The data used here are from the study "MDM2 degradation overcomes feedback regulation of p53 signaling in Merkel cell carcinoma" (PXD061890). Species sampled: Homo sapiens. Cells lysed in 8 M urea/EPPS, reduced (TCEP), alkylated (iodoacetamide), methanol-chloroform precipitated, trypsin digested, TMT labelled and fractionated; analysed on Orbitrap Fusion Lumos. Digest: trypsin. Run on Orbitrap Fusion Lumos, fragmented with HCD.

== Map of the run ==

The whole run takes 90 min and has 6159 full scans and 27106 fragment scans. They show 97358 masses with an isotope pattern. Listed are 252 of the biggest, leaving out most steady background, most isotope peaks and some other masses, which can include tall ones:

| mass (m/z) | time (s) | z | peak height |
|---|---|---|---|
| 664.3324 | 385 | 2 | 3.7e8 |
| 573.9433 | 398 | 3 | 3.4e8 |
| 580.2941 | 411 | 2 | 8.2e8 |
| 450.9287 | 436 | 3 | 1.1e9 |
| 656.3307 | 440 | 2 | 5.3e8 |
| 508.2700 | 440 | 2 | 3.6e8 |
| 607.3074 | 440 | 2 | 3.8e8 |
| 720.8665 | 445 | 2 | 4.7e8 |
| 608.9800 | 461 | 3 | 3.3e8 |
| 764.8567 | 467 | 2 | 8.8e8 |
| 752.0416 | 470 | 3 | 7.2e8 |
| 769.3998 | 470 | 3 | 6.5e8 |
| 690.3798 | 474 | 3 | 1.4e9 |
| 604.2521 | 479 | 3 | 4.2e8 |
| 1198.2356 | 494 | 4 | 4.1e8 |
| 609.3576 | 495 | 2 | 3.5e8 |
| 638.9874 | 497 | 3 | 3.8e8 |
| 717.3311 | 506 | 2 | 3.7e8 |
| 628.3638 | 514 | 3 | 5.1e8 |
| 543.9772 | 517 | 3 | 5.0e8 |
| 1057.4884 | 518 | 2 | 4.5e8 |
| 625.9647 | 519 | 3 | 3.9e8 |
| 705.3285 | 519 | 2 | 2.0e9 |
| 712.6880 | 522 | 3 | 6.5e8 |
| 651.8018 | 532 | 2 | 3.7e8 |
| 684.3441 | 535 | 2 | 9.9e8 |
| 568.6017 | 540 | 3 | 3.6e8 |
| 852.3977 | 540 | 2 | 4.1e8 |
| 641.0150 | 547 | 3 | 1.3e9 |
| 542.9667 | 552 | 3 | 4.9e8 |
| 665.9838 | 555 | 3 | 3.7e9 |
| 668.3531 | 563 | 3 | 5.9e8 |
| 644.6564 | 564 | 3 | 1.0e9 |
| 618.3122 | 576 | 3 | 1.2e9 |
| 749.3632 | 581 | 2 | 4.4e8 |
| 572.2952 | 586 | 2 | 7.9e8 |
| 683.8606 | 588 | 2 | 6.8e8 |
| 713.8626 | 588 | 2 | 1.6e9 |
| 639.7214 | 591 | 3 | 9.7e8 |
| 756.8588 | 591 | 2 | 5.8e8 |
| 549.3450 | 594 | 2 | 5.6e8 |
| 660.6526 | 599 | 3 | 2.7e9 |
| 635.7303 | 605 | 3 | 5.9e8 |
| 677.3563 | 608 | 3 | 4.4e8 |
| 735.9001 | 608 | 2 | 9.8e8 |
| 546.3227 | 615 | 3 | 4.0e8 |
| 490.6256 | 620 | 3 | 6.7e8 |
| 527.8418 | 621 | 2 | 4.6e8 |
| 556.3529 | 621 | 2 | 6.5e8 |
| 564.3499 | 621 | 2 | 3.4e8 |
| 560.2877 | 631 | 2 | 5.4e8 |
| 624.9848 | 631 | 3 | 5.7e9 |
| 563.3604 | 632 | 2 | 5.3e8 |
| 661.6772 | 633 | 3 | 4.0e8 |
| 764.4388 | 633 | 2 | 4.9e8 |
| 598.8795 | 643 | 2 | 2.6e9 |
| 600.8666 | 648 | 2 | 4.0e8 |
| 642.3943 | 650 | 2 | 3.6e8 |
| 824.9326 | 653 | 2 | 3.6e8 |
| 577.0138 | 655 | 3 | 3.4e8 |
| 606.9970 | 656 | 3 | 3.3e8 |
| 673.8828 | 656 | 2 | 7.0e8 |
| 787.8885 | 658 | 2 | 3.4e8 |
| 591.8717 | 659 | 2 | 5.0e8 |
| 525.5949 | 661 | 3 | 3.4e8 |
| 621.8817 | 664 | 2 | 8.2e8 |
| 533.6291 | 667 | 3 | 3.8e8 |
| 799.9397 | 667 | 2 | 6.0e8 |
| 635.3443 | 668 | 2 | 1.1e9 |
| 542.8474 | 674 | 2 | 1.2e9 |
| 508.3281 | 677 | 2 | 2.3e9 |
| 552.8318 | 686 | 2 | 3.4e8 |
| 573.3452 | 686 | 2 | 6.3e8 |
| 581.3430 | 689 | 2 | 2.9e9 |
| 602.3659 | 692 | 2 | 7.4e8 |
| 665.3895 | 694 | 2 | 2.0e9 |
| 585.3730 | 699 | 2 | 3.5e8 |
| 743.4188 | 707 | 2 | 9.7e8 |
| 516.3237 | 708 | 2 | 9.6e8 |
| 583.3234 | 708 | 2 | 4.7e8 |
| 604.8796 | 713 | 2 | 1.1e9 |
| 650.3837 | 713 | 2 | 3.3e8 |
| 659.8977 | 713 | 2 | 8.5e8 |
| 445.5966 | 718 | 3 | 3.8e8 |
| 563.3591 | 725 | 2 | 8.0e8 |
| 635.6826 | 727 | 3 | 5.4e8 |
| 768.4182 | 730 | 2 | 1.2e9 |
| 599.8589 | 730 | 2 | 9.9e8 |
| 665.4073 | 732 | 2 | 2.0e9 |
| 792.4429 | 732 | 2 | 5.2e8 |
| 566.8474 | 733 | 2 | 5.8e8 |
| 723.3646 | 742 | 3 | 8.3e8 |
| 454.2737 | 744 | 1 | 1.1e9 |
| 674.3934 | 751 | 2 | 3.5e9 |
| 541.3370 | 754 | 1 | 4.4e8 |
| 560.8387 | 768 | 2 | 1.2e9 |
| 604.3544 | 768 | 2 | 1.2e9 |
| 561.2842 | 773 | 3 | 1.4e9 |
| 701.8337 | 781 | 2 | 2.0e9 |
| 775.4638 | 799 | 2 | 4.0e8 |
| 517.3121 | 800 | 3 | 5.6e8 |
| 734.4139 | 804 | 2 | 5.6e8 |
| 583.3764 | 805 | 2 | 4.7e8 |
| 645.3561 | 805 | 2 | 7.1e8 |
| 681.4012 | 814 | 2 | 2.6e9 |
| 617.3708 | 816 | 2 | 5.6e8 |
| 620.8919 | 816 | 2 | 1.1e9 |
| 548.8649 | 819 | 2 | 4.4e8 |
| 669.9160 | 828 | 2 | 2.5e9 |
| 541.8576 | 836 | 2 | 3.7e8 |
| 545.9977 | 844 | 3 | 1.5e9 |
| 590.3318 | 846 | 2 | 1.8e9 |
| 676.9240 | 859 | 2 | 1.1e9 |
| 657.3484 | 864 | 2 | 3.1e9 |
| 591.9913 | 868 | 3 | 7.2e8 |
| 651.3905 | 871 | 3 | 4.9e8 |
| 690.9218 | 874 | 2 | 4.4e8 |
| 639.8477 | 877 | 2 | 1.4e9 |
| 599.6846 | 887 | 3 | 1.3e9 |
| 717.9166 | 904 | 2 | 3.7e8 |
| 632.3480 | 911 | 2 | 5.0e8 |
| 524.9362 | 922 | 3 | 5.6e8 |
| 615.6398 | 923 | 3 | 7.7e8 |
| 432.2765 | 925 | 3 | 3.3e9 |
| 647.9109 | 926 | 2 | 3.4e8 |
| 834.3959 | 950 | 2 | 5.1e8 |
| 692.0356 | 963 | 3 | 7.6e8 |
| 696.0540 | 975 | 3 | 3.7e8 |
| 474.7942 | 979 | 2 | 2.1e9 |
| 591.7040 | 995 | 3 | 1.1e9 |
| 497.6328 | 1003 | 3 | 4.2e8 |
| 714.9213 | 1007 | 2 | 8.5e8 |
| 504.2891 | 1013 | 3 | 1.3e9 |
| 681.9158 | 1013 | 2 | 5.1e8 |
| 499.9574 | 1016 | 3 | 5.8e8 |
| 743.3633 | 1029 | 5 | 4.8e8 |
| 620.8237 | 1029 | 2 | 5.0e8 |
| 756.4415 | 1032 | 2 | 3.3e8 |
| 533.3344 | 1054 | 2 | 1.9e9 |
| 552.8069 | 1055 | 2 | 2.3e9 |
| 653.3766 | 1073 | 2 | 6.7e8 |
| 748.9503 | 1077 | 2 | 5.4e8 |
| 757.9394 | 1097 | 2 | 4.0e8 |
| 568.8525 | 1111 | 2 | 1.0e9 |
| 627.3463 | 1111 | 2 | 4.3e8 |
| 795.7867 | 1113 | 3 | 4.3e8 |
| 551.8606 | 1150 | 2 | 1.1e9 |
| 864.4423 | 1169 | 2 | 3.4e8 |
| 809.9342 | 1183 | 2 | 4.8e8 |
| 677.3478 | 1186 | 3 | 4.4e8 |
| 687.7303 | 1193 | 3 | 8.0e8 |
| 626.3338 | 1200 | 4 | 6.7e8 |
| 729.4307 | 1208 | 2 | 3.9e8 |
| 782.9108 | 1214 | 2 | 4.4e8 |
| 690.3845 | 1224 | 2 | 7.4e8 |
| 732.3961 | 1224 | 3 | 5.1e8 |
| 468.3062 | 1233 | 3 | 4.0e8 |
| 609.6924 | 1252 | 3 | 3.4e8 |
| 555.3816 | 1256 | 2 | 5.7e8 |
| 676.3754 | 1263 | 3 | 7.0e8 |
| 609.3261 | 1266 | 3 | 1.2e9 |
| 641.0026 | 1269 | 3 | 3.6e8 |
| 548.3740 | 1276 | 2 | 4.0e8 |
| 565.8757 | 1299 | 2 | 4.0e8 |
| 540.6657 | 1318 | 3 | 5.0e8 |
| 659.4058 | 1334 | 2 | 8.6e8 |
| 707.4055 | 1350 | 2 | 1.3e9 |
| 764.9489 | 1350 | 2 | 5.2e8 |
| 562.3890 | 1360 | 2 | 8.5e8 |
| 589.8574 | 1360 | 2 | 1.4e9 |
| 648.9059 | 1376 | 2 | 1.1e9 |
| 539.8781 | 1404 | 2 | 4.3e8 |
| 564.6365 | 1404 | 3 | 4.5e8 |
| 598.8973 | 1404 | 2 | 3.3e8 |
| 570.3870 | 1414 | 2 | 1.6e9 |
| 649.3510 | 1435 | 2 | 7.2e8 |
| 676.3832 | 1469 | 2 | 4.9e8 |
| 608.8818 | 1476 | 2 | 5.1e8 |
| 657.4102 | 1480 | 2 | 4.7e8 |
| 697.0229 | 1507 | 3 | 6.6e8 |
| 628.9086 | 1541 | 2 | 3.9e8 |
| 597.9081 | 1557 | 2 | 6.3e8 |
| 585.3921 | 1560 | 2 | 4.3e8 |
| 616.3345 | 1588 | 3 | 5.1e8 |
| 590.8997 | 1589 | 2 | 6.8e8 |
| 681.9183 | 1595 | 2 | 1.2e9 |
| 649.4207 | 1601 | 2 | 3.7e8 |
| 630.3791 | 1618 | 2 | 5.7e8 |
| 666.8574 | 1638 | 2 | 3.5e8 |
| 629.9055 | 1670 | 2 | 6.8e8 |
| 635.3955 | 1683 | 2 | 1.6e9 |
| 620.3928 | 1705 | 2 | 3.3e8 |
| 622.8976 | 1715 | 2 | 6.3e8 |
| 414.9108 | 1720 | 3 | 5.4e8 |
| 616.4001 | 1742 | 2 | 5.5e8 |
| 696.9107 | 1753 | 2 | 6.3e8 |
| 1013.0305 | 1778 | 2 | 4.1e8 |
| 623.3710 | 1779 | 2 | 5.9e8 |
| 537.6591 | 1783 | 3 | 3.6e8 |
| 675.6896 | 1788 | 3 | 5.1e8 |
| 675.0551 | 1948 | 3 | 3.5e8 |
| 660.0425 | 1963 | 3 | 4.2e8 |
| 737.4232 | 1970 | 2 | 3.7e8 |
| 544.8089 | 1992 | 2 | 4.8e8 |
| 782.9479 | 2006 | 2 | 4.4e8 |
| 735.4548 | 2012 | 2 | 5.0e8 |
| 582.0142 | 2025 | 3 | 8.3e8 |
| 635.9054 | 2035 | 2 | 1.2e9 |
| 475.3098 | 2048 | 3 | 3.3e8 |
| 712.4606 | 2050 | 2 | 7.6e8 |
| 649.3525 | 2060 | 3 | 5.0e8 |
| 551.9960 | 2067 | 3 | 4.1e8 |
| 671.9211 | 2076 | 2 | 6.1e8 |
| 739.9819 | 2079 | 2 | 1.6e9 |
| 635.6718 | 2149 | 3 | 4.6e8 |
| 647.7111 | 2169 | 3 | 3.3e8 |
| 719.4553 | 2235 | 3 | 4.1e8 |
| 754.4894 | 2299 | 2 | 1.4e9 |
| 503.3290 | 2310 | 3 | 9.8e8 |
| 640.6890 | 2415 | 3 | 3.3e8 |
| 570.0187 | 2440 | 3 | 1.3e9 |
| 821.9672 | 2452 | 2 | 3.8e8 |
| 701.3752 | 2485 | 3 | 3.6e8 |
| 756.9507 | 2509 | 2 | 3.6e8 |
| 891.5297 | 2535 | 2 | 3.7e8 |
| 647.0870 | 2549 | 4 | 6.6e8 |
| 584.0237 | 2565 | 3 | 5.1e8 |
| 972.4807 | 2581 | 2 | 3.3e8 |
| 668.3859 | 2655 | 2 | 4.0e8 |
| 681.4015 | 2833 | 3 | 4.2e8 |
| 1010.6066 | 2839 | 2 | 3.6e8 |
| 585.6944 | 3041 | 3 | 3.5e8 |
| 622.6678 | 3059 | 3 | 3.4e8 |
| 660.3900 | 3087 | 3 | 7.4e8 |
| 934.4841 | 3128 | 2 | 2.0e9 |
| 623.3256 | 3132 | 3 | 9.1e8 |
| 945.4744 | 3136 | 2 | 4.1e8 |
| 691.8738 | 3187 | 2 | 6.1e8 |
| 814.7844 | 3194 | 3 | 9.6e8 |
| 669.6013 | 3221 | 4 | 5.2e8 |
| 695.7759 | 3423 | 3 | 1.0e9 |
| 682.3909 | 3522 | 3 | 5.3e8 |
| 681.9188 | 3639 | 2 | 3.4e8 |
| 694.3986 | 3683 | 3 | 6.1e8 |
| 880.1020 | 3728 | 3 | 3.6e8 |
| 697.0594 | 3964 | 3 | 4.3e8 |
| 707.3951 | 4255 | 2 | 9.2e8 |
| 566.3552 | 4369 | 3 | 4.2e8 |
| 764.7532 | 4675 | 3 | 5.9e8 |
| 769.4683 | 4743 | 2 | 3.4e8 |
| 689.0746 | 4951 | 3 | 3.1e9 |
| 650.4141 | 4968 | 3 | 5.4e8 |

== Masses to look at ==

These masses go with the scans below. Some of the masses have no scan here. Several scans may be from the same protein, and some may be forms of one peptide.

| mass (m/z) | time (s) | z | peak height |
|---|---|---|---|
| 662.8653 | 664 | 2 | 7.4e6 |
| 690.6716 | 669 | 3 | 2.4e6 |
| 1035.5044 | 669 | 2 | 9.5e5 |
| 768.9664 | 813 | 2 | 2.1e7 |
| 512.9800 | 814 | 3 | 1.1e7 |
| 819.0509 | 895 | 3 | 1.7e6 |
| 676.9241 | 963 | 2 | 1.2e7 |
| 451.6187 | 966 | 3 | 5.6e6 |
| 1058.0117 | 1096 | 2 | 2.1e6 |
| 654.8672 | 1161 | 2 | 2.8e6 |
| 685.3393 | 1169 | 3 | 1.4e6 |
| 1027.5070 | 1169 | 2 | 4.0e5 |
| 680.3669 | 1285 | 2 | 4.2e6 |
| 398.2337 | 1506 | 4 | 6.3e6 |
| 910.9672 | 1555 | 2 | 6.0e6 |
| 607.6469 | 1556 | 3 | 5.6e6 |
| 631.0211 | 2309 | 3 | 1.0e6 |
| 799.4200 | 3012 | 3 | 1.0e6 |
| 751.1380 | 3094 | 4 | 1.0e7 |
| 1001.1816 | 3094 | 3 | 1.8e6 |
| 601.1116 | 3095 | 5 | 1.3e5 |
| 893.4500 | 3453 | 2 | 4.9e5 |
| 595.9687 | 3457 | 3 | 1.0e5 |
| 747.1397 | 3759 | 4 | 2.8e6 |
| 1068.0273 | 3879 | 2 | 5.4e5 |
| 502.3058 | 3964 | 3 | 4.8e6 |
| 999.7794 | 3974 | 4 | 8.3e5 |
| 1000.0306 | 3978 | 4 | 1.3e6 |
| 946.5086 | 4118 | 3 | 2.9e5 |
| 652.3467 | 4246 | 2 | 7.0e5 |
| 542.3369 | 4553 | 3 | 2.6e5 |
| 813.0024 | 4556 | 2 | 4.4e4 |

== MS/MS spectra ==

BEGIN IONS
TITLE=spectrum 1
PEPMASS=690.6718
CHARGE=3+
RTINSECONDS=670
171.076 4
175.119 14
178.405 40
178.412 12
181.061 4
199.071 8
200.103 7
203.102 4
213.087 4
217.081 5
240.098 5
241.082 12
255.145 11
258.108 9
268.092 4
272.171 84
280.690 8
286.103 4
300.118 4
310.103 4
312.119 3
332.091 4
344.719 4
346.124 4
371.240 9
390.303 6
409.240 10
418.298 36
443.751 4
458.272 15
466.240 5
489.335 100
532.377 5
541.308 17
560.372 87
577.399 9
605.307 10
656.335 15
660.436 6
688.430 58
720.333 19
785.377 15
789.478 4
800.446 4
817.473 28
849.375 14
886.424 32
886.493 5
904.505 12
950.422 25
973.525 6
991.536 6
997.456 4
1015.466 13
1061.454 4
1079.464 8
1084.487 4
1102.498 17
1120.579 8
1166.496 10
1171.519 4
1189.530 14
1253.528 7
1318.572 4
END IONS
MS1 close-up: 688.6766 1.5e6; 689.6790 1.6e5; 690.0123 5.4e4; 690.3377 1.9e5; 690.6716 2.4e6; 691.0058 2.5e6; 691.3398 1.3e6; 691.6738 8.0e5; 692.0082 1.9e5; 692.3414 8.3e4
Fragment annotation: y1 (175.119) | y2 (272.171) | y3 (371.240) | y4 (458.272) | y5 (605.307) | y6 (720.333) | y7 (849.375) | y8 (950.422) | y9 (1079.464) | y10 (1166.496) | y11 (1253.528) | b1 (418.298) | b2 (489.335) | b3 (560.372) | b4 (688.430) | b5 (817.473) | b6 (904.505) | b7 (991.536) | b8 (1120.579) | y2-NH3 (255.145) | y5-CH4SO (541.308) | y6-CH4SO (656.335) | y7-CH4SO (785.377) | y8-CH4SO (886.424) | y9-CH4SO (1015.466) | y9-H2O (1061.454) | y10-CH4SO (1102.498) | y11-CH4SO (1189.530) | y12-CH4SO (1318.572) | b5-NH3 (800.446) | b6-H2O (886.493) | b7-H2O (973.525) | a1 (390.303) | a3 (532.377) | a4 (660.436) | a5 (789.478) | internal ES-H2O (199.071) | internal AQ (200.103) | internal ES (217.081) | internal QE-H2O (240.098) | internal QE (258.108) | internal TED (346.124)
Possible identities:
1. [TMTpro]-LAAQESSETEDM[Oxidation]SVPR (prob. 99%)
From: WASH complex subunit 2A (WASHC2A, Q641Q2)

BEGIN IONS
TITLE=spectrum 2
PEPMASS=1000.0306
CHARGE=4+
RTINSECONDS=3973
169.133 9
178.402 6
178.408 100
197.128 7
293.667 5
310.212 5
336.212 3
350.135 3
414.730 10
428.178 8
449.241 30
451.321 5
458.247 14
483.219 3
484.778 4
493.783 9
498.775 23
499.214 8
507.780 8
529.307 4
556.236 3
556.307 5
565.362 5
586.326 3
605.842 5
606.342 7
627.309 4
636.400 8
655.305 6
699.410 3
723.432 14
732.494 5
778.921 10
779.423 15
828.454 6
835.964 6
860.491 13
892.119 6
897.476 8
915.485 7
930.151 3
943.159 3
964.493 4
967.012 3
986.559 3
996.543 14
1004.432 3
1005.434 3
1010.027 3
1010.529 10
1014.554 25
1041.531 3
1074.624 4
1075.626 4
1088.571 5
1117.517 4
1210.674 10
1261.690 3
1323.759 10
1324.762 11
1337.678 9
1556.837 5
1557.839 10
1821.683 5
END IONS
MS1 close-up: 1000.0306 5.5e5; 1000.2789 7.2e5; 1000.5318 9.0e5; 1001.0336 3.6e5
Fragment annotation: y1 (451.321) | y2 (565.362) | y3 (636.400) | y4 (723.432) | y5 (860.491) | y7 (1074.624) | y12 (1556.837) | y12 2+ (778.921) | y16 2+ (1010.027) | b2 (529.307) | b3 (586.326) | b3 2+ (293.667) | b4 (699.410) | b5 (828.454) | b5 2+ (414.730) | b6 (915.485) | b6 2+ (458.247) | b7 (1014.554) | b7 2+ (507.780) | b8 2+ (556.307) | b9 (1210.674) | b9 2+ (605.842) | b10 (1323.759) | b6-H2O (897.476) | b6-H2O 2+ (449.241) | b7-H2O (996.543) | b7-H2O 2+ (498.775) | a7 (986.559) | internal VP-CO (169.133) | internal VP (197.128) | internal PVL (310.212) | internal SFD (350.135) | internal PGSGE (428.178) | internal PAQAD (483.219) | internal PGSGEA (499.214) | b9 2+ iso1 (606.342) | y12 2+ iso1 (779.423) | y16 2+ iso1 (1010.529) | y7 iso1 (1075.626) | b10 iso1 (1324.762) | y12 iso1 (1557.839)
Possible identities:
1. [TMTpro]-SHGLESVPVLPGSGEAGVSFDLPAQADTLHSANK[TMTpro] isolated at M+1 (prob. 90%)
From: WASH complex subunit 2A (WASHC2A, Q641Q2) (or a close relative)

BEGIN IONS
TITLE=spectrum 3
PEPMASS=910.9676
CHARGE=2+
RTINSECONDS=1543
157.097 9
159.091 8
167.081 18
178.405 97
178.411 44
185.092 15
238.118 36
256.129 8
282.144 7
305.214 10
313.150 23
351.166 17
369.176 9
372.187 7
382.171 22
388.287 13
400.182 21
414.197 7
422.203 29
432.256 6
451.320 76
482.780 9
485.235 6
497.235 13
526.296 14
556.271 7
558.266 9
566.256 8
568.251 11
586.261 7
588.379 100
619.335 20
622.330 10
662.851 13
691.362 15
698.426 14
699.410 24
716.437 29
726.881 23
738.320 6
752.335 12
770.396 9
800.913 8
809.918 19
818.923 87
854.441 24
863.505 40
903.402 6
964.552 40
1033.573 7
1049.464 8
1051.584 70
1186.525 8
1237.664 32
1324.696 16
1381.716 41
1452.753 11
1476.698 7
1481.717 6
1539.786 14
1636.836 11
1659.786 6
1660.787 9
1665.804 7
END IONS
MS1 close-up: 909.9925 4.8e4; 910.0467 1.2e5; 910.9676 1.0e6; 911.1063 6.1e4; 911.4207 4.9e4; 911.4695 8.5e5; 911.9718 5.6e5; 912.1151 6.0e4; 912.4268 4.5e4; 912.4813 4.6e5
Fragment annotation: y1 (451.320) | y2 (588.379) | y3 (716.437) | y4 (863.505) | y5 (964.552) | y6 (1051.584) | y7 (1237.664) | y7 2+ (619.335) | y8 (1324.696) | y8 2+ (662.851) | y9 (1381.716) | y9 2+ (691.362) | y10 (1452.753) | y10 2+ (726.881) | y11 (1539.786) | y11 2+ (770.396) | y12 (1636.836) | y12 2+ (818.923) | y13 2+ (854.441) | b2 (185.092) | b3 (282.144) | b4 (369.176) | b6 (497.235) | y3-H2O (698.426) | y3-NH3 (699.410) | y6-H2O (1033.573) | y12-H2O 2+ (809.918) | b2-H2O (167.081) | b4-H2O (351.166) | b5-H2O (422.203) | b7-H2O (566.256) | b8-H2O (752.335) | a2 (157.097) | internal APS-H2O (238.118) | internal APS (256.129) | internal PSAG (313.150) | internal PSAGS (400.182) | internal PSAGSW (586.261) | imm W (159.091) | intact tag (305.214)
Possible identities:
1. [Acetyl]-AAPSAGSWSTFQHK[TMTpro] (prob. 99%)
From: Caspase-2 (CASP2, P42575)

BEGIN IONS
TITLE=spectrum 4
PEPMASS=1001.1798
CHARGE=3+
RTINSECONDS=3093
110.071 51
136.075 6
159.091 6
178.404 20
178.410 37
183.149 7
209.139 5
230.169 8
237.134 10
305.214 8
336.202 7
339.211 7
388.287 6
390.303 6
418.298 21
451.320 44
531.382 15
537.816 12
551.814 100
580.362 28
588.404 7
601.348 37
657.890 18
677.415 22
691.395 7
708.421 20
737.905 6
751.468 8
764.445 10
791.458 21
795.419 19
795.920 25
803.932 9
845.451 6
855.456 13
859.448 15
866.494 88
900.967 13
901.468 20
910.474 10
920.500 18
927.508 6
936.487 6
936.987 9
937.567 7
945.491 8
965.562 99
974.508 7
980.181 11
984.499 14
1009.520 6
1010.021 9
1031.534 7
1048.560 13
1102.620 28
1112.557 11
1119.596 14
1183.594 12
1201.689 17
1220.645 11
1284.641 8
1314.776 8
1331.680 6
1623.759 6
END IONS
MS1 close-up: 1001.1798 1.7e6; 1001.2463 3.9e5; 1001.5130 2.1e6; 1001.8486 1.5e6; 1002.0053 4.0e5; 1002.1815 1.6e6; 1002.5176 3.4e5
Fragment annotation: y1 (451.320) | y2 (580.362) | y3 (708.421) | y4 (855.456) | y5 (984.499) | y6 (1112.557) | y7 (1183.594) | y8 (1284.641) | b1 (418.298) | b2 (531.382) | b3 (588.404) | b4 (751.468) | b5 (866.494) | b6 (965.562) | b7 (1102.620) | b7 2+ (551.814) | b8 (1201.689) | b8 2+ (601.348) | b9 (1314.776) | b9 2+ (657.890) | b10 2+ (737.905) | b11 2+ (795.419) | b12 2+ (859.448) | b14 2+ (945.491) | b15 2+ (1009.520) | y3-NH3 (691.395) | y4-CH4SO (791.458) | y5-CH4SO (920.500) | y6-CH4SO (1048.560) | y7-CH4SO (1119.596) | y8-CH4SO (1220.645) | y11-CH4SO (1623.759) | b13-H2O 2+ (900.967) | b14-H2O 2+ (936.487) | a1 (390.303) | a6 (937.567) | internal VH-CO (209.139) | internal VH (237.134) | internal VHV (336.202) | imm H (110.071) | imm Y (136.075) | intact tag (305.214) | b11 2+ iso1 (795.920) | b13-H2O 2+ iso1 (901.468) | b14-H2O 2+ iso1 (936.987) | b15 2+ iso1 (1010.021)
Possible identities:
1. [TMTpro]-LLGYDVHVLC[Carbamidomethyl]DQTAQEM[Oxidation]QEK[TMTpro] (prob. 99%)
From: Caspase-2 (CASP2, P42575)

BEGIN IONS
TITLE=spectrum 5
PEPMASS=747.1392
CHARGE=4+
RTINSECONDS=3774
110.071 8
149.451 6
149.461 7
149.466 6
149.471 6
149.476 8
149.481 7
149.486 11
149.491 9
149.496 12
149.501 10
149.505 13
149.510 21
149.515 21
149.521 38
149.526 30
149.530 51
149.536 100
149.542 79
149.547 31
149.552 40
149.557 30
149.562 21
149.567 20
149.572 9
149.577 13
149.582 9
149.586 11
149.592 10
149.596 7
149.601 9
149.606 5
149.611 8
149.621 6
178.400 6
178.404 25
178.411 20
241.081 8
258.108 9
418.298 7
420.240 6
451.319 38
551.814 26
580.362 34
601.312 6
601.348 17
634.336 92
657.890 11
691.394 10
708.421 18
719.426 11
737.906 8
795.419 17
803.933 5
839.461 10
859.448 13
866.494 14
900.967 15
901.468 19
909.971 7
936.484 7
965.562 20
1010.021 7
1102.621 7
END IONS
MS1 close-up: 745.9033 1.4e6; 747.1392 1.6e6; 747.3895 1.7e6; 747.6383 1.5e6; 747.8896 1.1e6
Compared with scan 4, the neutral mass is about 15.99 Da lighter. Shared peaks include that scan's b8 2+, b9 2+, b10 2+, b11 2+, b12 2+, y1, y2 and y3. Moved by the same mass: scan 4's y4 to 839.461.
Fragment annotation: y1 (451.319) | y2 (580.362) | y3 (708.421) | y4 (839.461) | b1 (418.298) | b5 (866.494) | b6 (965.562) | b7 (1102.621) | b7 2+ (551.814) | b8 2+ (601.348) | b9 2+ (657.890) | b10 2+ (737.906) | b11 2+ (795.419) | b12 2+ (859.448) | b13 2+ (909.971) | y3-NH3 (691.394) | b13-H2O 2+ (900.967) | b14-H2O 2+ (936.484) | imm H (110.071) | b13-H2O 2+ iso1 (901.468)
Possible identities:
1. [TMTpro]-LLGYDVHVLC[Carbamidomethyl]DQTAQEMQEK[TMTpro] (prob. 99%)
From: Caspase-2 (CASP2, P42575)

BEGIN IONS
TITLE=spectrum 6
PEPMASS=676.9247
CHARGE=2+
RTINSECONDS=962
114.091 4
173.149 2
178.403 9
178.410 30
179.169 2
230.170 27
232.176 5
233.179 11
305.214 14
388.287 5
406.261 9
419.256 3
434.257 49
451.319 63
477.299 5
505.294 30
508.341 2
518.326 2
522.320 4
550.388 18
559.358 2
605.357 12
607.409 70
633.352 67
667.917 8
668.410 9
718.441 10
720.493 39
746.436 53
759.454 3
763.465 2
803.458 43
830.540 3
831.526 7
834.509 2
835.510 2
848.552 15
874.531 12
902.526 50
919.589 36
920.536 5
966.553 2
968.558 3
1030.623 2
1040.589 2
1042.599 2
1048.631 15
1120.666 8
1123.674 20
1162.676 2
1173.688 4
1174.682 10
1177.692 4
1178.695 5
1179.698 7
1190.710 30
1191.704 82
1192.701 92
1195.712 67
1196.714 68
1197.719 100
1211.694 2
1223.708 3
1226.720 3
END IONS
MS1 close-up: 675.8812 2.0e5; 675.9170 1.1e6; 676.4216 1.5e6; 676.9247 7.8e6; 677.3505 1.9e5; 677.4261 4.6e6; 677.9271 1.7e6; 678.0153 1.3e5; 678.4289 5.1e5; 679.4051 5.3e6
Fragment annotation: y1 (451.319) | y2 (550.388) | y3 (607.409) | y4 (720.493) | y5 (848.552) | y6 (919.589) | b1 (434.257) | b2 (505.294) | b3 (633.352) | b4 (746.436) | b5 (803.458) | b6 (902.526) | y5-NH3 (831.526) | a1 (406.261) | a2 (477.299) | a3 (605.357) | a4 (718.441) | a6 (874.531) | parent-H2O 2+ (667.917) | parent-NH3 2+ (668.410) | intact tag (305.214)
Possible identities:
1. [TMTpro]-EAQLGVK[TMTpro] (prob. 99%)
From: WASH complex subunit 2A (WASHC2A, Q641Q2) (or a close relative)

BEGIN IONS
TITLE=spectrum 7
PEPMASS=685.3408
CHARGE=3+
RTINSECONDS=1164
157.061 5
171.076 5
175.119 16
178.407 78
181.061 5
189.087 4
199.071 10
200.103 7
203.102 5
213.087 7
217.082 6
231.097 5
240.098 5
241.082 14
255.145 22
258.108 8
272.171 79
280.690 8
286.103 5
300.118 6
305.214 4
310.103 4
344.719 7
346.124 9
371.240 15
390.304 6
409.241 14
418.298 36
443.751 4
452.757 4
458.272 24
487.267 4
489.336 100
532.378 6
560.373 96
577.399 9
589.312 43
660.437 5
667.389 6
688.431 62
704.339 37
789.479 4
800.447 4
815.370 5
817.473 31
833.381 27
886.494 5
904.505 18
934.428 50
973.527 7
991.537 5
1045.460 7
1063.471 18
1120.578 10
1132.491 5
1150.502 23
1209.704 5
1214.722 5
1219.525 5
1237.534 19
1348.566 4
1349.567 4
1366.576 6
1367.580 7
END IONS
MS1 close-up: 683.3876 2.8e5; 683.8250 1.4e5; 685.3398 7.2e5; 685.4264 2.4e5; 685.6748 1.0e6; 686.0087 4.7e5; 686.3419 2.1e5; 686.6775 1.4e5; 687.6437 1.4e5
Relative to scan 1, the neutral mass is about 15.99 Da lighter. Recurring here: scan 1's b5, b6, b7, b8, y1, y2, y3 and y4. Shifted by that mass: scan 1's y5 to 589.312, y6 to 704.339, y7 to 833.381, y8 to 934.428, y9 to 1063.471.
Fragment annotation: y1 (175.119) | y2 (272.171) | y3 (371.240) | y4 (458.272) | y5 (589.312) | y6 (704.339) | y7 (833.381) | y8 (934.428) | y9 (1063.471) | y10 (1150.502) | y11 (1237.534) | y12 (1366.576) | b1 (418.298) | b2 (489.336) | b3 (560.373) | b4 (688.431) | b5 (817.473) | b6 (904.505) | b7 (991.537) | b8 (1120.578) | y2-NH3 (255.145) | y7-H2O (815.370) | y9-H2O (1045.460) | y10-H2O (1132.491) | y11-H2O (1219.525) | y12-H2O (1348.566) | b5-NH3 (800.447) | b6-H2O (886.494) | b7-H2O (973.527) | a1 (390.304) | a3 (532.378) | a4 (660.437) | a5 (789.479) | internal ES-CO (189.087) | internal ES-H2O (199.071) | internal AQ (200.103) | internal ET-CO (203.102) | internal ET-H2O (213.087) | internal ES (217.082) | internal ET (231.097) | internal QE-H2O (240.098) | internal QE (258.108) | internal TED (346.124) | intact tag (305.214) | y12-H2O iso1 (1349.567) | y12 iso1 (1367.580)
Possible identities:
1. [TMTpro]-LAAQESSETEDMSVPR (prob. 99%)
From: WASH complex subunit 2A (WASHC2A, Q641Q2)

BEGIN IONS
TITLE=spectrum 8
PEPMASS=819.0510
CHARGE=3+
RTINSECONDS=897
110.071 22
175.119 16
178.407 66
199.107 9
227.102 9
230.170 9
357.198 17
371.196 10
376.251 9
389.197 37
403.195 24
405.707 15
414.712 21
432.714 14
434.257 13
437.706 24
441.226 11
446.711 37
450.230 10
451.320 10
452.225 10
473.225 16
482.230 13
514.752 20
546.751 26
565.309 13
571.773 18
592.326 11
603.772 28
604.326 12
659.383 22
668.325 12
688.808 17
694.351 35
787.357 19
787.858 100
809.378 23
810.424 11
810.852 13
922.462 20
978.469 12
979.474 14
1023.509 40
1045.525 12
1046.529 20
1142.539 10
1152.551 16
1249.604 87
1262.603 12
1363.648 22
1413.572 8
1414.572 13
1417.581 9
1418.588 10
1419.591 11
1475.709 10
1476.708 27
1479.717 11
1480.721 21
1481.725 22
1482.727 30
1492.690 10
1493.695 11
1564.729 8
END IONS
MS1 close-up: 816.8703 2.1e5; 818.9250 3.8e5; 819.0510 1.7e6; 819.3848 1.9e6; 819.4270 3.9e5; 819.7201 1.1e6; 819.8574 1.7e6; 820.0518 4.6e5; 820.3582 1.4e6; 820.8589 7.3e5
Fragment annotation: y1 (175.119) | y3 (452.225) | y4 (565.309) | y5 (694.351) | y6 (809.378) | y7 (922.462) | y8 (1023.509) | y9 (1152.551) | y10 (1249.604) | y11 (1363.648) | y12 (1492.690) | b1 (434.257) | b3 (668.325) | b4 2+ (403.195) | b5 2+ (446.711) | b6 2+ (482.230) | b7 2+ (546.751) | b8 2+ (603.772) | b3-CH4SO (604.326) | b5-H2O 2+ (437.706) | b6-H2O 2+ (473.225) | b8-CH4SO (1142.539) | internal PE-CO (199.107) | internal PE (227.102) | imm H (110.071) | y12 iso1 (1493.695)
Possible identities:
1. [TMTpro]-EM[Oxidation]SHSAENPETLDEIYNR (prob. 99%)
From: Serine-protein kinase ATM (ATM, Q13315)
Another precursor seems to contribute: [TMTpro]-ATDAEADVASLNR/2 at m/z 818.93, with b3 (592.326) | y6 (659.383) | b7 (978.469) | y10 (1045.525)

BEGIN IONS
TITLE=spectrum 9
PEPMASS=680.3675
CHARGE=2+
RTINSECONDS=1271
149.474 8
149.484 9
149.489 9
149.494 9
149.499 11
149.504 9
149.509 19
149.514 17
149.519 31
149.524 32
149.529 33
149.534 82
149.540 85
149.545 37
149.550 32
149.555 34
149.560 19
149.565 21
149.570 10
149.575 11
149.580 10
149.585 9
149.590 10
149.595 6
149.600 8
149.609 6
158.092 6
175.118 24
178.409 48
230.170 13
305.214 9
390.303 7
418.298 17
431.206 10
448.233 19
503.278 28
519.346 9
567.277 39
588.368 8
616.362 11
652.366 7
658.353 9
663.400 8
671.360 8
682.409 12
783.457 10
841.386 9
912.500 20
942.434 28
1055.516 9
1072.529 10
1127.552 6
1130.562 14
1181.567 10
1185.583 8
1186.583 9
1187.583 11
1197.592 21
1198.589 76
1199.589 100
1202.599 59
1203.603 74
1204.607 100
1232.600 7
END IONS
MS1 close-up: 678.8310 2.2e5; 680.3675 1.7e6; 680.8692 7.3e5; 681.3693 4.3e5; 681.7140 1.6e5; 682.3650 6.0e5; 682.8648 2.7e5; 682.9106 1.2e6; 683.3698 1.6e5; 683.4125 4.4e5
Fragment annotation: y1 (175.118) | y3 (448.233) | y6 (841.386) | y7 (942.434) | b1 (418.298) | b2 (519.346) | b3 (682.409) | b4 (783.457) | b5 (912.500) | b6 (1072.529) | y1-NH3 (158.092) | y3-NH3 (431.206) | a1 (390.303) | parent-H2O 2+ (671.360) | intact tag (305.214)
Possible identities:
1. [TMTpro]-LTYTEC[Carbamidomethyl]LR (prob. 90%)
From: Serine-protein kinase ATM (ATM, Q13315)

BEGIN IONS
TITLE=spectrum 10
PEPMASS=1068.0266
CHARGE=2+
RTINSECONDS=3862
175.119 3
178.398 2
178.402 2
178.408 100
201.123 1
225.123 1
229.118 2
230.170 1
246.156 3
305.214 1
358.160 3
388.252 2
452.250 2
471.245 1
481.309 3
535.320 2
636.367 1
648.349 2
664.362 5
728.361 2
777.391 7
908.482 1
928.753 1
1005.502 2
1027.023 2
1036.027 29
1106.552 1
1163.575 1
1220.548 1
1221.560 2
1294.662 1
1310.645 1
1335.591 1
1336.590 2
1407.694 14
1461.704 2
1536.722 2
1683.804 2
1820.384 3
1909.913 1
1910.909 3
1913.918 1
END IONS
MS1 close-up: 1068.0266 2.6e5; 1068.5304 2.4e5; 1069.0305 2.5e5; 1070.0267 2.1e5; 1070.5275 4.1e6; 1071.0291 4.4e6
Fragment annotation: y1 (175.119) | y5 (648.349) | y6 (777.391) | y8 (1005.502) | y9 (1106.552) | y10 (1163.575) | y11 (1310.645) | y12 (1407.694) | y14 (1683.804) | b1 (452.250) | b3 (728.361) | b2-CH4SO (535.320) | b3-CH4SO (664.362) | b5-CH4SO (908.482) | b9-CH4SO (1294.662) | parent-CH4SO 2+ (1036.027) | intact tag (305.214)
Possible identities:
1. [TMTpro]-M[Oxidation]FEPFGTIDEC[Carbamidomethyl]TVLR (prob. 99%)
From: CUGBP Elav-like family member 3 (CELF3, Q5SZQ8)

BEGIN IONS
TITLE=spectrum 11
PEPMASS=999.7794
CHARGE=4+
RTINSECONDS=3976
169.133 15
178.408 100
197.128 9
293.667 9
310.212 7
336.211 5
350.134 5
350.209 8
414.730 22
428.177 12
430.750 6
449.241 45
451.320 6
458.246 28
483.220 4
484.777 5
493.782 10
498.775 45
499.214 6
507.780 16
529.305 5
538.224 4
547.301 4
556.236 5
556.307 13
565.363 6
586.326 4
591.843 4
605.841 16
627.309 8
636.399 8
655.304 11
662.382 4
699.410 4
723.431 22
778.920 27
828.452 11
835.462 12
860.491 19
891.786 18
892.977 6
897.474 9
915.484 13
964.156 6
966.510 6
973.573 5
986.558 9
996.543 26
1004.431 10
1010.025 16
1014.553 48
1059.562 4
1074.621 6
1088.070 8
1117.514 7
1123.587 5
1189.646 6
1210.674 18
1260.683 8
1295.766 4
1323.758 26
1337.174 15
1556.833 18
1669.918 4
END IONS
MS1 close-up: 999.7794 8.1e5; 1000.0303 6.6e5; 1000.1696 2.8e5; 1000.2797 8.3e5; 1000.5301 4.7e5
Fragment annotation: y1 (451.320) | y2 (565.363) | y3 (636.399) | y4 (723.431) | y5 (860.491) | y5 2+ (430.750) | y6 (973.573) | y7 (1074.621) | y8 (1189.646) | y9 (1260.683) | y12 (1556.833) | y12 2+ (778.920) | y13 (1669.918) | y13 2+ (835.462) | y14 2+ (892.977) | y15 2+ (966.510) | y16 2+ (1010.025) | y17 2+ (1059.562) | y18 2+ (1088.070) | y19 2+ (1123.587) | y24 2+ (1337.174) | y24 3+ (891.786) | b2 (529.305) | b3 (586.326) | b3 2+ (293.667) | b4 (699.410) | b4 2+ (350.209) | b5 (828.452) | b5 2+ (414.730) | b6 (915.484) | b6 2+ (458.246) | b7 (1014.553) | b7 2+ (507.780) | b8 2+ (556.307) | b9 (1210.674) | b9 2+ (605.841) | b10 (1323.758) | b10 2+ (662.382) | b6-H2O (897.474) | b6-H2O 2+ (449.241) | b7-H2O (996.543) | b7-H2O 2+ (498.775) | b8-H2O 2+ (547.301) | a7 (986.558) | a10 (1295.766) | internal VP-CO (169.133) | internal VP (197.128) | internal PVL (310.212) | internal SFD (350.134) | internal PGSGE (428.177) | internal PAQAD (483.220) | internal PGSGEA (499.214)
Possible identities:
1. [TMTpro]-SHGLESVPVLPGSGEAGVSFDLPAQADTLHSANK[TMTpro] (prob. 99%)
From: WASH complex subunit 2A (WASHC2A, Q641Q2) (or a close relative)

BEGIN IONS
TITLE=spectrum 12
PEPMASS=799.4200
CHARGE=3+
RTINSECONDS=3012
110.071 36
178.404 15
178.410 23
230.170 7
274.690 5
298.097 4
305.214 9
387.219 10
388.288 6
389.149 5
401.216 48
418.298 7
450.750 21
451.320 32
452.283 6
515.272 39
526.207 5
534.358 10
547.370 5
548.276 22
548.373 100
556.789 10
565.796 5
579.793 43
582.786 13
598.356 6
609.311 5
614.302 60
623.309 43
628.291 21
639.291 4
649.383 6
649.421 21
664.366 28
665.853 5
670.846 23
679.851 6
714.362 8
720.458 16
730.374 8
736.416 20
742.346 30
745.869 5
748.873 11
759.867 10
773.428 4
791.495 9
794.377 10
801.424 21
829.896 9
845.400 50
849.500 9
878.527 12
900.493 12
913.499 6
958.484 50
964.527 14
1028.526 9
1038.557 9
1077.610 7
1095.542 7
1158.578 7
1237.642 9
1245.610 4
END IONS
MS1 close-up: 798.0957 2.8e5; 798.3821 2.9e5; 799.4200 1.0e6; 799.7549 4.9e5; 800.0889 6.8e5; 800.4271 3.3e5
Fragment annotation: y1 (451.320) | y2 (548.373) | y2 2+ (274.690) | y3 (649.421) | y4 (720.458) | y5 (791.495) | y6 (878.527) | y7 (1038.557) | b1 (418.298) | b3 (664.366) | b4 (801.424) | b4 2+ (401.216) | b5 (900.493) | b5 2+ (450.750) | b6 2+ (515.272) | b7 (1158.578) | b7 2+ (579.793) | b8 (1245.610) | b8 2+ (623.309) | b9 2+ (679.851) | b10 2+ (759.867) | b8-H2O 2+ (614.302) | b9-H2O 2+ (670.846) | b11-H2O 2+ (794.377) | b12-H2O 2+ (829.896) | a4 (773.428) | imm H (110.071) | intact tag (305.214)
Possible identities:
1. [TMTpro]-IMDHVEESLC[Carbamidomethyl]SAATPK[TMTpro] (prob. 99%)
From: Integrator complex assembly factor BRAT1 (BRAT1, Q6PJG6)
Another precursor seems to contribute: [TMTpro]-FYDDLHC[Carbamidomethyl]IDISDM[Oxidation]K[TMTpro]/3 at m/z 799.40, with y2 (598.356) | b3 (730.374) | b4 (845.400) | y5 (913.499) | b5 (958.484) | y6 (1028.526) | b6 (1095.542)

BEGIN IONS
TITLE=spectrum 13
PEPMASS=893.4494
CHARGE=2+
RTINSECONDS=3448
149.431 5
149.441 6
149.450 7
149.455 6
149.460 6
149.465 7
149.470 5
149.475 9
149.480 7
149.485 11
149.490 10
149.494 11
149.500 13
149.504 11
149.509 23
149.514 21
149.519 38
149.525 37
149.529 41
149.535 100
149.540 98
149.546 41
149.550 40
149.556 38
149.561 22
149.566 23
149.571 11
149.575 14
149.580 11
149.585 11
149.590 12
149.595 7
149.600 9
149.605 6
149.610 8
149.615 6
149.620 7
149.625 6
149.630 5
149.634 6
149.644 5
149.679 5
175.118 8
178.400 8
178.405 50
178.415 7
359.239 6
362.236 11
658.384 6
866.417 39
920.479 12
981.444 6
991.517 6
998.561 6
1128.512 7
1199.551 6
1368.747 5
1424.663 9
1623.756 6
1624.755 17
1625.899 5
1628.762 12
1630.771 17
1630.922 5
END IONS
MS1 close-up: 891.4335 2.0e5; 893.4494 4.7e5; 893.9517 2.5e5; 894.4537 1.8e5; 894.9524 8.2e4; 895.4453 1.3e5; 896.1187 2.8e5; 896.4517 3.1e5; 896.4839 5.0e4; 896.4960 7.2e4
Fragment annotation: y1 (175.118) | y3 (359.239) | y7 (866.417) | y8 (981.444) | y9 (1128.512) | y10 (1199.551) | y12 (1424.663) | b1 (362.236) | b4 (658.384) | b6 (920.479) | b7 (991.517)
Possible identities:
1. [TMTpro]-GPQAFDAFC[Carbamidomethyl]EALR (prob. 90%)
From: Caspase-2 (CASP2, P42575)

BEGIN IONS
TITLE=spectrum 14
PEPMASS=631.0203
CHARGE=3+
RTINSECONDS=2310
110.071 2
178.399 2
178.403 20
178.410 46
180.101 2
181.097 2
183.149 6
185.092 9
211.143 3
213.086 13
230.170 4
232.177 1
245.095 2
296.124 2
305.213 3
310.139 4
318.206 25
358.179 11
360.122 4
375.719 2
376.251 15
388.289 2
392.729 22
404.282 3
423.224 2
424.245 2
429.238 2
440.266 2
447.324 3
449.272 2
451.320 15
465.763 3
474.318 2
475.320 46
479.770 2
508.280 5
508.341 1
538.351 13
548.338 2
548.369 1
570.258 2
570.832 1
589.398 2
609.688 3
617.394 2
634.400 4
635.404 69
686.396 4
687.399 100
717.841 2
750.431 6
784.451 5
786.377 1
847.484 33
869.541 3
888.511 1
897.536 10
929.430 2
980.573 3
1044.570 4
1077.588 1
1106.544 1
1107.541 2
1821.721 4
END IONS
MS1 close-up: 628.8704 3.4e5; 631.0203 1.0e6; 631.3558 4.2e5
Fragment annotation: y1 (451.320) | y2 (538.351) | y3 (635.404) | y3 2+ (318.206) | y4 (750.431) | y4 2+ (375.719) | y5 (847.484) | y5 2+ (424.245) | b1 (376.251) | b2 (475.320) | b4 (687.399) | b5 (784.451) | b6 (897.536) | b7 (1044.570) | y3-H2O (617.394) | b7-CH4SO (980.573) | a2 (447.324) | a6 (869.541) | parent-CH4SO 3+ (609.688) | internal PL-CO (183.149) | internal PS (185.092) | internal PL (211.143) | internal PD (213.086) | internal M[Oxidation]P (245.095) | internal PDP (310.139) | internal PLM[Oxidation] (358.179) | internal M[Oxidation]PD (360.122) | internal PDPL (423.224) | internal PDPLM[Oxidation] (570.258) | intact tag (305.213)
Possible identities:
1. [TMTpro]-AVPDPLM[Oxidation]PDPSK[TMTpro] (prob. 99%)
From: Interferon-inducible double-stranded RNA-dependent protein kinase activator A (PRKRA, O75569)

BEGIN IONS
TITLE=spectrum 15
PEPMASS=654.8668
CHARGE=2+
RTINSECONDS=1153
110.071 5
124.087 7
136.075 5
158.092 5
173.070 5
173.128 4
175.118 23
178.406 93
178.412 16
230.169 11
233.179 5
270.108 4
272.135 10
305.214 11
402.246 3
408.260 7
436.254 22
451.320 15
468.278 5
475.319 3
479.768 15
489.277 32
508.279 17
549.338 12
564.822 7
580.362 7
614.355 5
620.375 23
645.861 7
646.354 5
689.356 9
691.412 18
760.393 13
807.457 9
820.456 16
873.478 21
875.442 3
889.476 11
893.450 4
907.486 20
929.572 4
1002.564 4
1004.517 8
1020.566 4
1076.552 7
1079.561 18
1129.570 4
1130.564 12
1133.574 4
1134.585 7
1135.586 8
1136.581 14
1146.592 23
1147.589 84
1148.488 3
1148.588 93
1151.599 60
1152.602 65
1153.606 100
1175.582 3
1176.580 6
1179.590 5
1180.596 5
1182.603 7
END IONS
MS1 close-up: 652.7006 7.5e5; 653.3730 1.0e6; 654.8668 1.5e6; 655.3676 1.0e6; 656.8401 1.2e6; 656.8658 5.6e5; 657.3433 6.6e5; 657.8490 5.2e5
Fragment annotation: y1 (175.118) | y3 (402.246) | y4 (489.277) | y6 (689.356) | y7 (760.393) | y8 (873.478) | b1 (436.254) | b2 (549.338) | b3 (620.375) | b4 (691.412) | b5 (820.456) | b6 (907.486) | b7 (1020.566) | y1-NH3 (158.092) | y2-NH3 (272.135) | b6-H2O (889.476) | b7-H2O (1002.564) | a1 (408.260) | parent-H2O 2+ (645.861) | parent-NH3 2+ (646.354) | intact tag (305.214)
Possible identities:
1. [TMTpro]-MLAAESINR (prob. 99%)
From: Serine-protein kinase ATM (ATM, Q13315)

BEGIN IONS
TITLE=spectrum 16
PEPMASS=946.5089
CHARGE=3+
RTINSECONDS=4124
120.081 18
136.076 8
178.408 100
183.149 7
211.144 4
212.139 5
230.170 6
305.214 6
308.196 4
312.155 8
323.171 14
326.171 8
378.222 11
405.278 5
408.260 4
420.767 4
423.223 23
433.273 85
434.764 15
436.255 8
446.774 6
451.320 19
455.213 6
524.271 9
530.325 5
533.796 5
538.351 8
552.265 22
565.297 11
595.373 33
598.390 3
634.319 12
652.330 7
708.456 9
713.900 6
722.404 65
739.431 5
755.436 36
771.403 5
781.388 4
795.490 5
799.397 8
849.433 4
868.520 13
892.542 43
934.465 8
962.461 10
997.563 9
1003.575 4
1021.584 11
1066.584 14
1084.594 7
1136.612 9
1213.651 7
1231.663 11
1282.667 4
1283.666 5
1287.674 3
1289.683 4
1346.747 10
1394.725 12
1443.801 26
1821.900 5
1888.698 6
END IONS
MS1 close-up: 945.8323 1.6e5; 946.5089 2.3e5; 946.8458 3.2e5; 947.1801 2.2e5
Fragment annotation: y1 (451.320) | y2 (538.351) | y3 (595.373) | y4 (708.456) | y5 (795.490) | y6 (892.542) | y6 2+ (446.774) | y7 (1021.584) | y8 (1136.612) | y10 (1346.747) | y11 (1443.801) | y11 2+ (722.404) | b1 (433.273) | b2 (530.325) | b4 (755.436) | b5 (868.520) | b6 (997.563) | b7 (1084.594) | b8 (1231.663) | b9 (1394.725) | y7-H2O (1003.575) | b7-H2O (1066.584) | b8-H2O (1213.651) | a1 (405.278) | internal PL-CO (183.149) | internal PL (211.144) | internal PPL (308.196) | internal PPQ (323.171) | internal PLD (326.171) | internal PPLD (423.223) | internal PPQI (436.255) | internal PLDE (455.213) | internal PPLDE (552.265) | internal PPQIE (565.297) | internal PPQIES (652.330) | imm F (120.081) | imm Y (136.076) | intact tag (305.214)
Possible identities:
1. [TMTpro]-QPPQIESFYPPLDEPSIGSK[TMTpro] (prob. 99%)
From: Nibrin (NBN, O60934)

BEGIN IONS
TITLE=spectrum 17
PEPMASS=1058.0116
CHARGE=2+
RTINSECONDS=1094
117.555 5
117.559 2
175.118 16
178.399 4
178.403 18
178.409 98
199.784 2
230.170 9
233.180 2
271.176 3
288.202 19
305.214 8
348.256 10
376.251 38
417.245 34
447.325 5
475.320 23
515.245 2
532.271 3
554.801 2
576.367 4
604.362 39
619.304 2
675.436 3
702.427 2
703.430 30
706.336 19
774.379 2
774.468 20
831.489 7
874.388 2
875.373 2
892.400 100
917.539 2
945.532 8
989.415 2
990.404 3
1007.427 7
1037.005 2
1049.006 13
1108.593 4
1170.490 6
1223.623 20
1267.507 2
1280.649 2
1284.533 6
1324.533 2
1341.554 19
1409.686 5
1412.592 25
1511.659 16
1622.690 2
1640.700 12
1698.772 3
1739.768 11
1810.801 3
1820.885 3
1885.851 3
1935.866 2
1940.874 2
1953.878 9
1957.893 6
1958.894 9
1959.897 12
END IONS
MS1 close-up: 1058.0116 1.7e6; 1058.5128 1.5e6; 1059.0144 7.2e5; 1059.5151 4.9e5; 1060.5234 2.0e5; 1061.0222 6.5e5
Fragment annotation: y1 (175.118) | y2 (288.202) | y3 (417.245) | y4 (532.271) | y5 (619.304) | y6 (706.336) | y8 (892.400) | y9 (1007.427) | y10 (1170.490) | y11 (1284.533) | y12 (1341.554) | y13 (1412.592) | y14 (1511.659) | y15 (1640.700) | y16 (1739.768) | b1 (376.251) | b2 (475.320) | b3 (604.362) | b4 (703.430) | b5 (774.468) | b6 (831.489) | b7 (945.532) | b8 (1108.593) | b9 (1223.623) | b10 (1280.649) | b11 (1409.686) | b14 (1698.772) | y2-NH3 (271.176) | y4-NH3 (515.245) | y8-H2O (874.388) | y8-NH3 (875.373) | y9-H2O (989.415) | y9-NH3 (990.404) | y11-NH3 (1267.507) | y12-NH3 (1324.533) | y15-H2O (1622.690) | b15-NH3 (1810.801) | a1 (348.256) | a2 (447.325) | a3 (576.367) | a4 (675.436) | a7 (917.539) | parent-H2O 2+ (1049.006) | intact tag (305.214)
Possible identities:
1. [TMTpro]-AVEVAGNYDGESSDELR (prob. 99%)
From: Serine-protein kinase ATM (ATM, Q13315)

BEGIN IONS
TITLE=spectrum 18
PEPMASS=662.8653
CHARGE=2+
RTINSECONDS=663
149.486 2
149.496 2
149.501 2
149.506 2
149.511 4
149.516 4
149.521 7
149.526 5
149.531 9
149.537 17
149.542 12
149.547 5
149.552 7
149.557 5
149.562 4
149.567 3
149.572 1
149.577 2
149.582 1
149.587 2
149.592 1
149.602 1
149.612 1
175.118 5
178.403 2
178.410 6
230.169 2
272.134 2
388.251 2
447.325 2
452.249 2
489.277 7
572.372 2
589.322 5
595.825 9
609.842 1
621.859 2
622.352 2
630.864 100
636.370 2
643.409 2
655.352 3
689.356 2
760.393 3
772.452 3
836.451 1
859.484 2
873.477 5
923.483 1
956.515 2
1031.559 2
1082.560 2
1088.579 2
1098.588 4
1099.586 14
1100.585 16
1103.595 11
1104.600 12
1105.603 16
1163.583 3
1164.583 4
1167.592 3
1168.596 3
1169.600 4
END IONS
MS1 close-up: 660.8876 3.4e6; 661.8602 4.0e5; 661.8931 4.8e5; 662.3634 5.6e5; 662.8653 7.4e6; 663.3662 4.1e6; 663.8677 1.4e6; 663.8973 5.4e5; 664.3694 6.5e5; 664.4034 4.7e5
Compared with scan 15, this peptide measures about 16.00 Da heavier. Recurring here: scan 15's y1, y4, y6, y7 and y8. Moved by the same mass: scan 15's b1 to 452.249, b3 to 636.370, b5 to 836.451, b6 to 923.483.
Fragment annotation: y1 (175.118) | y4 (489.277) | y6 (689.356) | y7 (760.393) | y8 (873.477) | b1 (452.249) | b3 (636.370) | b5 (836.451) | b6 (923.483) | y2-NH3 (272.134) | b3-CH4SO (572.372) | b4-CH4SO (643.409) | b5-CH4SO (772.452) | b6-CH4SO (859.484) | parent-CH4SO 2+ (630.864)
Possible identities:
1. [TMTpro]-M[Oxidation]LAAESINR (prob. 90%)
From: Serine-protein kinase ATM (ATM, Q13315)

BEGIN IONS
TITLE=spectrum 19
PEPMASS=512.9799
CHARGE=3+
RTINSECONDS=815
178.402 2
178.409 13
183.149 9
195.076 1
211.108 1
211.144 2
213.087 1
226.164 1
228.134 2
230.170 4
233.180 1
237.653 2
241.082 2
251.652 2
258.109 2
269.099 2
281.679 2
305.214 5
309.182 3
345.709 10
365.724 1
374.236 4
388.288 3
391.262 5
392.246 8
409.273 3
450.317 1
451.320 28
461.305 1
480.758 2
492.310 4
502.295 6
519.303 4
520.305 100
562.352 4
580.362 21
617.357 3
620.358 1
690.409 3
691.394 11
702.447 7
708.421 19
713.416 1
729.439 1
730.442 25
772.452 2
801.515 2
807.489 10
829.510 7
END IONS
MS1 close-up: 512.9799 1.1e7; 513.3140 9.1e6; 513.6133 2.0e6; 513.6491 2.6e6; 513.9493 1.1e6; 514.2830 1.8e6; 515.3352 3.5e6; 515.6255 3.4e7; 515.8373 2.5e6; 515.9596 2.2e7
Fragment annotation: y1 (451.320) | y1 2+ (226.164) | y2 (580.362) | y3 (708.421) | y4 (807.489) | b1 (392.246) | b2 (520.305) | b3 (617.357) | b4 (730.442) | b5 (829.510) | y2-H2O (562.352) | y2-H2O 2+ (281.679) | y3-H2O (690.409) | y3-NH3 (691.394) | y3-H2O 2+ (345.709) | b2-H2O (502.295) | b4-NH3 (713.416) | a2 (492.310) | a4 (702.447) | a5 (801.515) | internal PL-CO (183.149) | internal PL (211.144) | internal VQ (228.134) | internal QE (258.109) | intact tag (305.214)
Possible identities:
1. [TMTpro]-SQPLVQEK[TMTpro] (prob. 99%)
From: WASH complex subunit 2A (WASHC2A, Q641Q2) (or a close relative)

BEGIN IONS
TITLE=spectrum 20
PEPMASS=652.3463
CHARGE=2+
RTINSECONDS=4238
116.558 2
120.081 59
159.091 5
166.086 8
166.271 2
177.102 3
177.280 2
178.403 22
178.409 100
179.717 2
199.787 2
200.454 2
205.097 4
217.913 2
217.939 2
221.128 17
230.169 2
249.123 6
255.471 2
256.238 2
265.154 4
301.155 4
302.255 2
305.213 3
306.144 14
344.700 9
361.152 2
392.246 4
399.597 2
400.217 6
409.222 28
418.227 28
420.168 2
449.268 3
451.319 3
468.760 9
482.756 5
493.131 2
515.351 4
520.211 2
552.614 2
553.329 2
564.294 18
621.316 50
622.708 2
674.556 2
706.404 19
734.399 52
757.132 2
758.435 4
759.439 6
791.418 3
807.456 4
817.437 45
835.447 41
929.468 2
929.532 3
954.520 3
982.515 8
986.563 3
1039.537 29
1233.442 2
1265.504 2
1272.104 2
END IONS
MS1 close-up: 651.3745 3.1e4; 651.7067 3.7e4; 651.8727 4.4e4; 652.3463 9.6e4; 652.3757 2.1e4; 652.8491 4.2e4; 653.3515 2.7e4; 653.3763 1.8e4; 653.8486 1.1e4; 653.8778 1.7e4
Fragment annotation: y1 (166.086) | y2 (265.154) | b1 (392.246) | b2 (449.268) | b3 (564.294) | b4 (621.316) | b5 (734.399) | b6 (835.447) | b7 (982.515) | b8 (1039.537) | b6-H2O (817.437) | a5 (706.404) | a6 (807.456) | a7 (954.520) | internal FG-CO (177.102) | internal FG (205.097) | internal TF-CO (221.128) | internal TF (249.123) | internal TFG (306.144) | imm F (120.081) | intact tag (305.213)
Possible identities:
1. [TMTpro]-SGDGITFGVF (prob. 99%)
From: Nibrin (NBN, O60934)

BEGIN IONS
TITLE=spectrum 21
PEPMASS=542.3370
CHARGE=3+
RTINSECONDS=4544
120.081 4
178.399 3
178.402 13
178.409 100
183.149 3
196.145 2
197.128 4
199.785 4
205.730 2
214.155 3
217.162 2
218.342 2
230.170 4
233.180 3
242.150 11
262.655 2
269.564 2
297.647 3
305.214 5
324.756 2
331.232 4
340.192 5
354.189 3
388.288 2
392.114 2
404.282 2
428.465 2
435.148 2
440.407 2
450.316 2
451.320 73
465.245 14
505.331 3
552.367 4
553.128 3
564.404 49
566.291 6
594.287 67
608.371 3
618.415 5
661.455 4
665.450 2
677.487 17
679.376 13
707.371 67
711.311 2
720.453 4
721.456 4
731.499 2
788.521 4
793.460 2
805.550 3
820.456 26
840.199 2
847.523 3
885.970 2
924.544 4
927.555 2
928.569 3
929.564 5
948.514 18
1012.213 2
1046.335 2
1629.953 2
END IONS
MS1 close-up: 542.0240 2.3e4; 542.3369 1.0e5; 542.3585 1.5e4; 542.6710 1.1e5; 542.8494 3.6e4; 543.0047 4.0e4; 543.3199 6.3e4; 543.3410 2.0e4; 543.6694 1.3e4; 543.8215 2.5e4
Fragment annotation: y1 (451.320) | y2 (564.404) | y3 (677.487) | y4 (805.550) | b1 (465.245) | b2 (594.287) | b3 (707.371) | b4 (820.456) | b5 (948.514) | y4-NH3 (788.521) | a2 (566.291) | a3 (679.376) | internal LQ-CO (214.155) | internal LQ (242.150) | intact tag (305.214)
Possible identities:
1. [TMTpro]-C[Carbamidomethyl]EILQLLK[TMTpro] (prob. 99%)
From: Serine-protein kinase ATM (ATM, Q13315)

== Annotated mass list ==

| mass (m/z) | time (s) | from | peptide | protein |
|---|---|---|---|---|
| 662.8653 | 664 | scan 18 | [TMTpro]-M[Oxidation]LAAESINR | ATM |
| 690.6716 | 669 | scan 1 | [TMTpro]-LAAQESSETEDM[Oxidation]SVPR | WASHC2A |
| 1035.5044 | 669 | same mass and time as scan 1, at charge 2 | [TMTpro]-LAAQESSETEDM[Oxidation]SVPR | WASHC2A |
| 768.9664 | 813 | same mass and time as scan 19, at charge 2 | [TMTpro]-SQPLVQEK[TMTpro] | WASHC2A (or a close relative) |
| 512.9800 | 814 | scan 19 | [TMTpro]-SQPLVQEK[TMTpro] | WASHC2A (or a close relative) |
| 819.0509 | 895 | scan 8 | [TMTpro]-EM[Oxidation]SHSAENPETLDEIYNR | ATM |
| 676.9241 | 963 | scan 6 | [TMTpro]-EAQLGVK[TMTpro] | WASHC2A (or a close relative) |
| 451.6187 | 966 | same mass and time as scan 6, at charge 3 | [TMTpro]-EAQLGVK[TMTpro] | WASHC2A (or a close relative) |
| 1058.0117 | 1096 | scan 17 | [TMTpro]-AVEVAGNYDGESSDELR | ATM |
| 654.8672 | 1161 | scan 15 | [TMTpro]-MLAAESINR | ATM |
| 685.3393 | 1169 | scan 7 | [TMTpro]-LAAQESSETEDMSVPR | WASHC2A |
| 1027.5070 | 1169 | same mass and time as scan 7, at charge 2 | [TMTpro]-LAAQESSETEDMSVPR | WASHC2A |
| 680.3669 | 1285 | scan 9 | [TMTpro]-LTYTEC[Carbamidomethyl]LR | ATM |
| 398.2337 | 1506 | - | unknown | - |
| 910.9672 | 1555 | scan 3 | [Acetyl]-AAPSAGSWSTFQHK[TMTpro] | CASP2 |
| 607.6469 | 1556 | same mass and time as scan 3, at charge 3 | [Acetyl]-AAPSAGSWSTFQHK[TMTpro] | CASP2 |
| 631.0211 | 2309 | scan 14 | [TMTpro]-AVPDPLM[Oxidation]PDPSK[TMTpro] | PRKRA |
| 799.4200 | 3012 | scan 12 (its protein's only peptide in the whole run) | [TMTpro]-IMDHVEESLC[Carbamidomethyl]SAATPK[TMTpro] | BRAT1 (rests on one peptide) |
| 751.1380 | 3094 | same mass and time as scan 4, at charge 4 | [TMTpro]-LLGYDVHVLC[Carbamidomethyl]DQTAQEM[Oxidation]QEK[TMTpro] | CASP2 |
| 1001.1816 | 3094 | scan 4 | [TMTpro]-LLGYDVHVLC[Carbamidomethyl]DQTAQEM[Oxidation]QEK[TMTpro] | CASP2 |
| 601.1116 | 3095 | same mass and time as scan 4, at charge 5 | [TMTpro]-LLGYDVHVLC[Carbamidomethyl]DQTAQEM[Oxidation]QEK[TMTpro] | CASP2 |
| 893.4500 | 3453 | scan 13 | [TMTpro]-GPQAFDAFC[Carbamidomethyl]EALR | CASP2 |
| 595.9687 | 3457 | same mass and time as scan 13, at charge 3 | [TMTpro]-GPQAFDAFC[Carbamidomethyl]EALR | CASP2 |
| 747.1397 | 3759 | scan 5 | [TMTpro]-LLGYDVHVLC[Carbamidomethyl]DQTAQEMQEK[TMTpro] | CASP2 |
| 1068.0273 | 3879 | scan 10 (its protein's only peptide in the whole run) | [TMTpro]-M[Oxidation]FEPFGTIDEC[Carbamidomethyl]TVLR | CELF3 (rests on one peptide) |
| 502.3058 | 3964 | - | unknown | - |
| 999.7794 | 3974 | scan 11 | [TMTpro]-SHGLESVPVLPGSGEAGVSFDLPAQADTLHSANK[TMTpro] | WASHC2A (or a close relative) |
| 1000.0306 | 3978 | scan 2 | [TMTpro]-SHGLESVPVLPGSGEAGVSFDLPAQADTLHSANK[TMTpro] isolated at M+1 | WASHC2A (or a close relative) |
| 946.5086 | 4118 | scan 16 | [TMTpro]-QPPQIESFYPPLDEPSIGSK[TMTpro] | NBN |
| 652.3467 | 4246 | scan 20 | [TMTpro]-SGDGITFGVF | NBN |
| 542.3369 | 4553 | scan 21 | [TMTpro]-C[Carbamidomethyl]EILQLLK[TMTpro] | ATM |
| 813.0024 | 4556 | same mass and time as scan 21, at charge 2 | [TMTpro]-C[Carbamidomethyl]EILQLLK[TMTpro] | ATM |

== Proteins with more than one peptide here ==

- Scans 1, 2, 6, 7, 11 and 19: 4 peptides of WASH complex subunit 2A (WASHC2A, Q641Q2). These scans cover residues 734-740, 893-900, 996-1029 and 1048-1063 of its 1341 residues. 3 of the peptides could also come from a close relative.
- Scans 3, 4, 5 and 13: 3 peptides of Caspase-2 (CASP2, P42575). These scans cover residues 2-15, 95-107 and 235-254 of its 452 residues.
- Scans 8, 9, 15, 17, 18 and 21: 5 peptides of Serine-protein kinase ATM (ATM, Q13315). These scans cover residues 1087-1095, 1133-1150, 1821-1828, 2332-2339 and 2364-2380 of its 3056 residues.
- Scans 16 and 20: 2 peptides of Nibrin (NBN, O60934). These scans cover residues 93-102 and 189-208 of its 754 residues.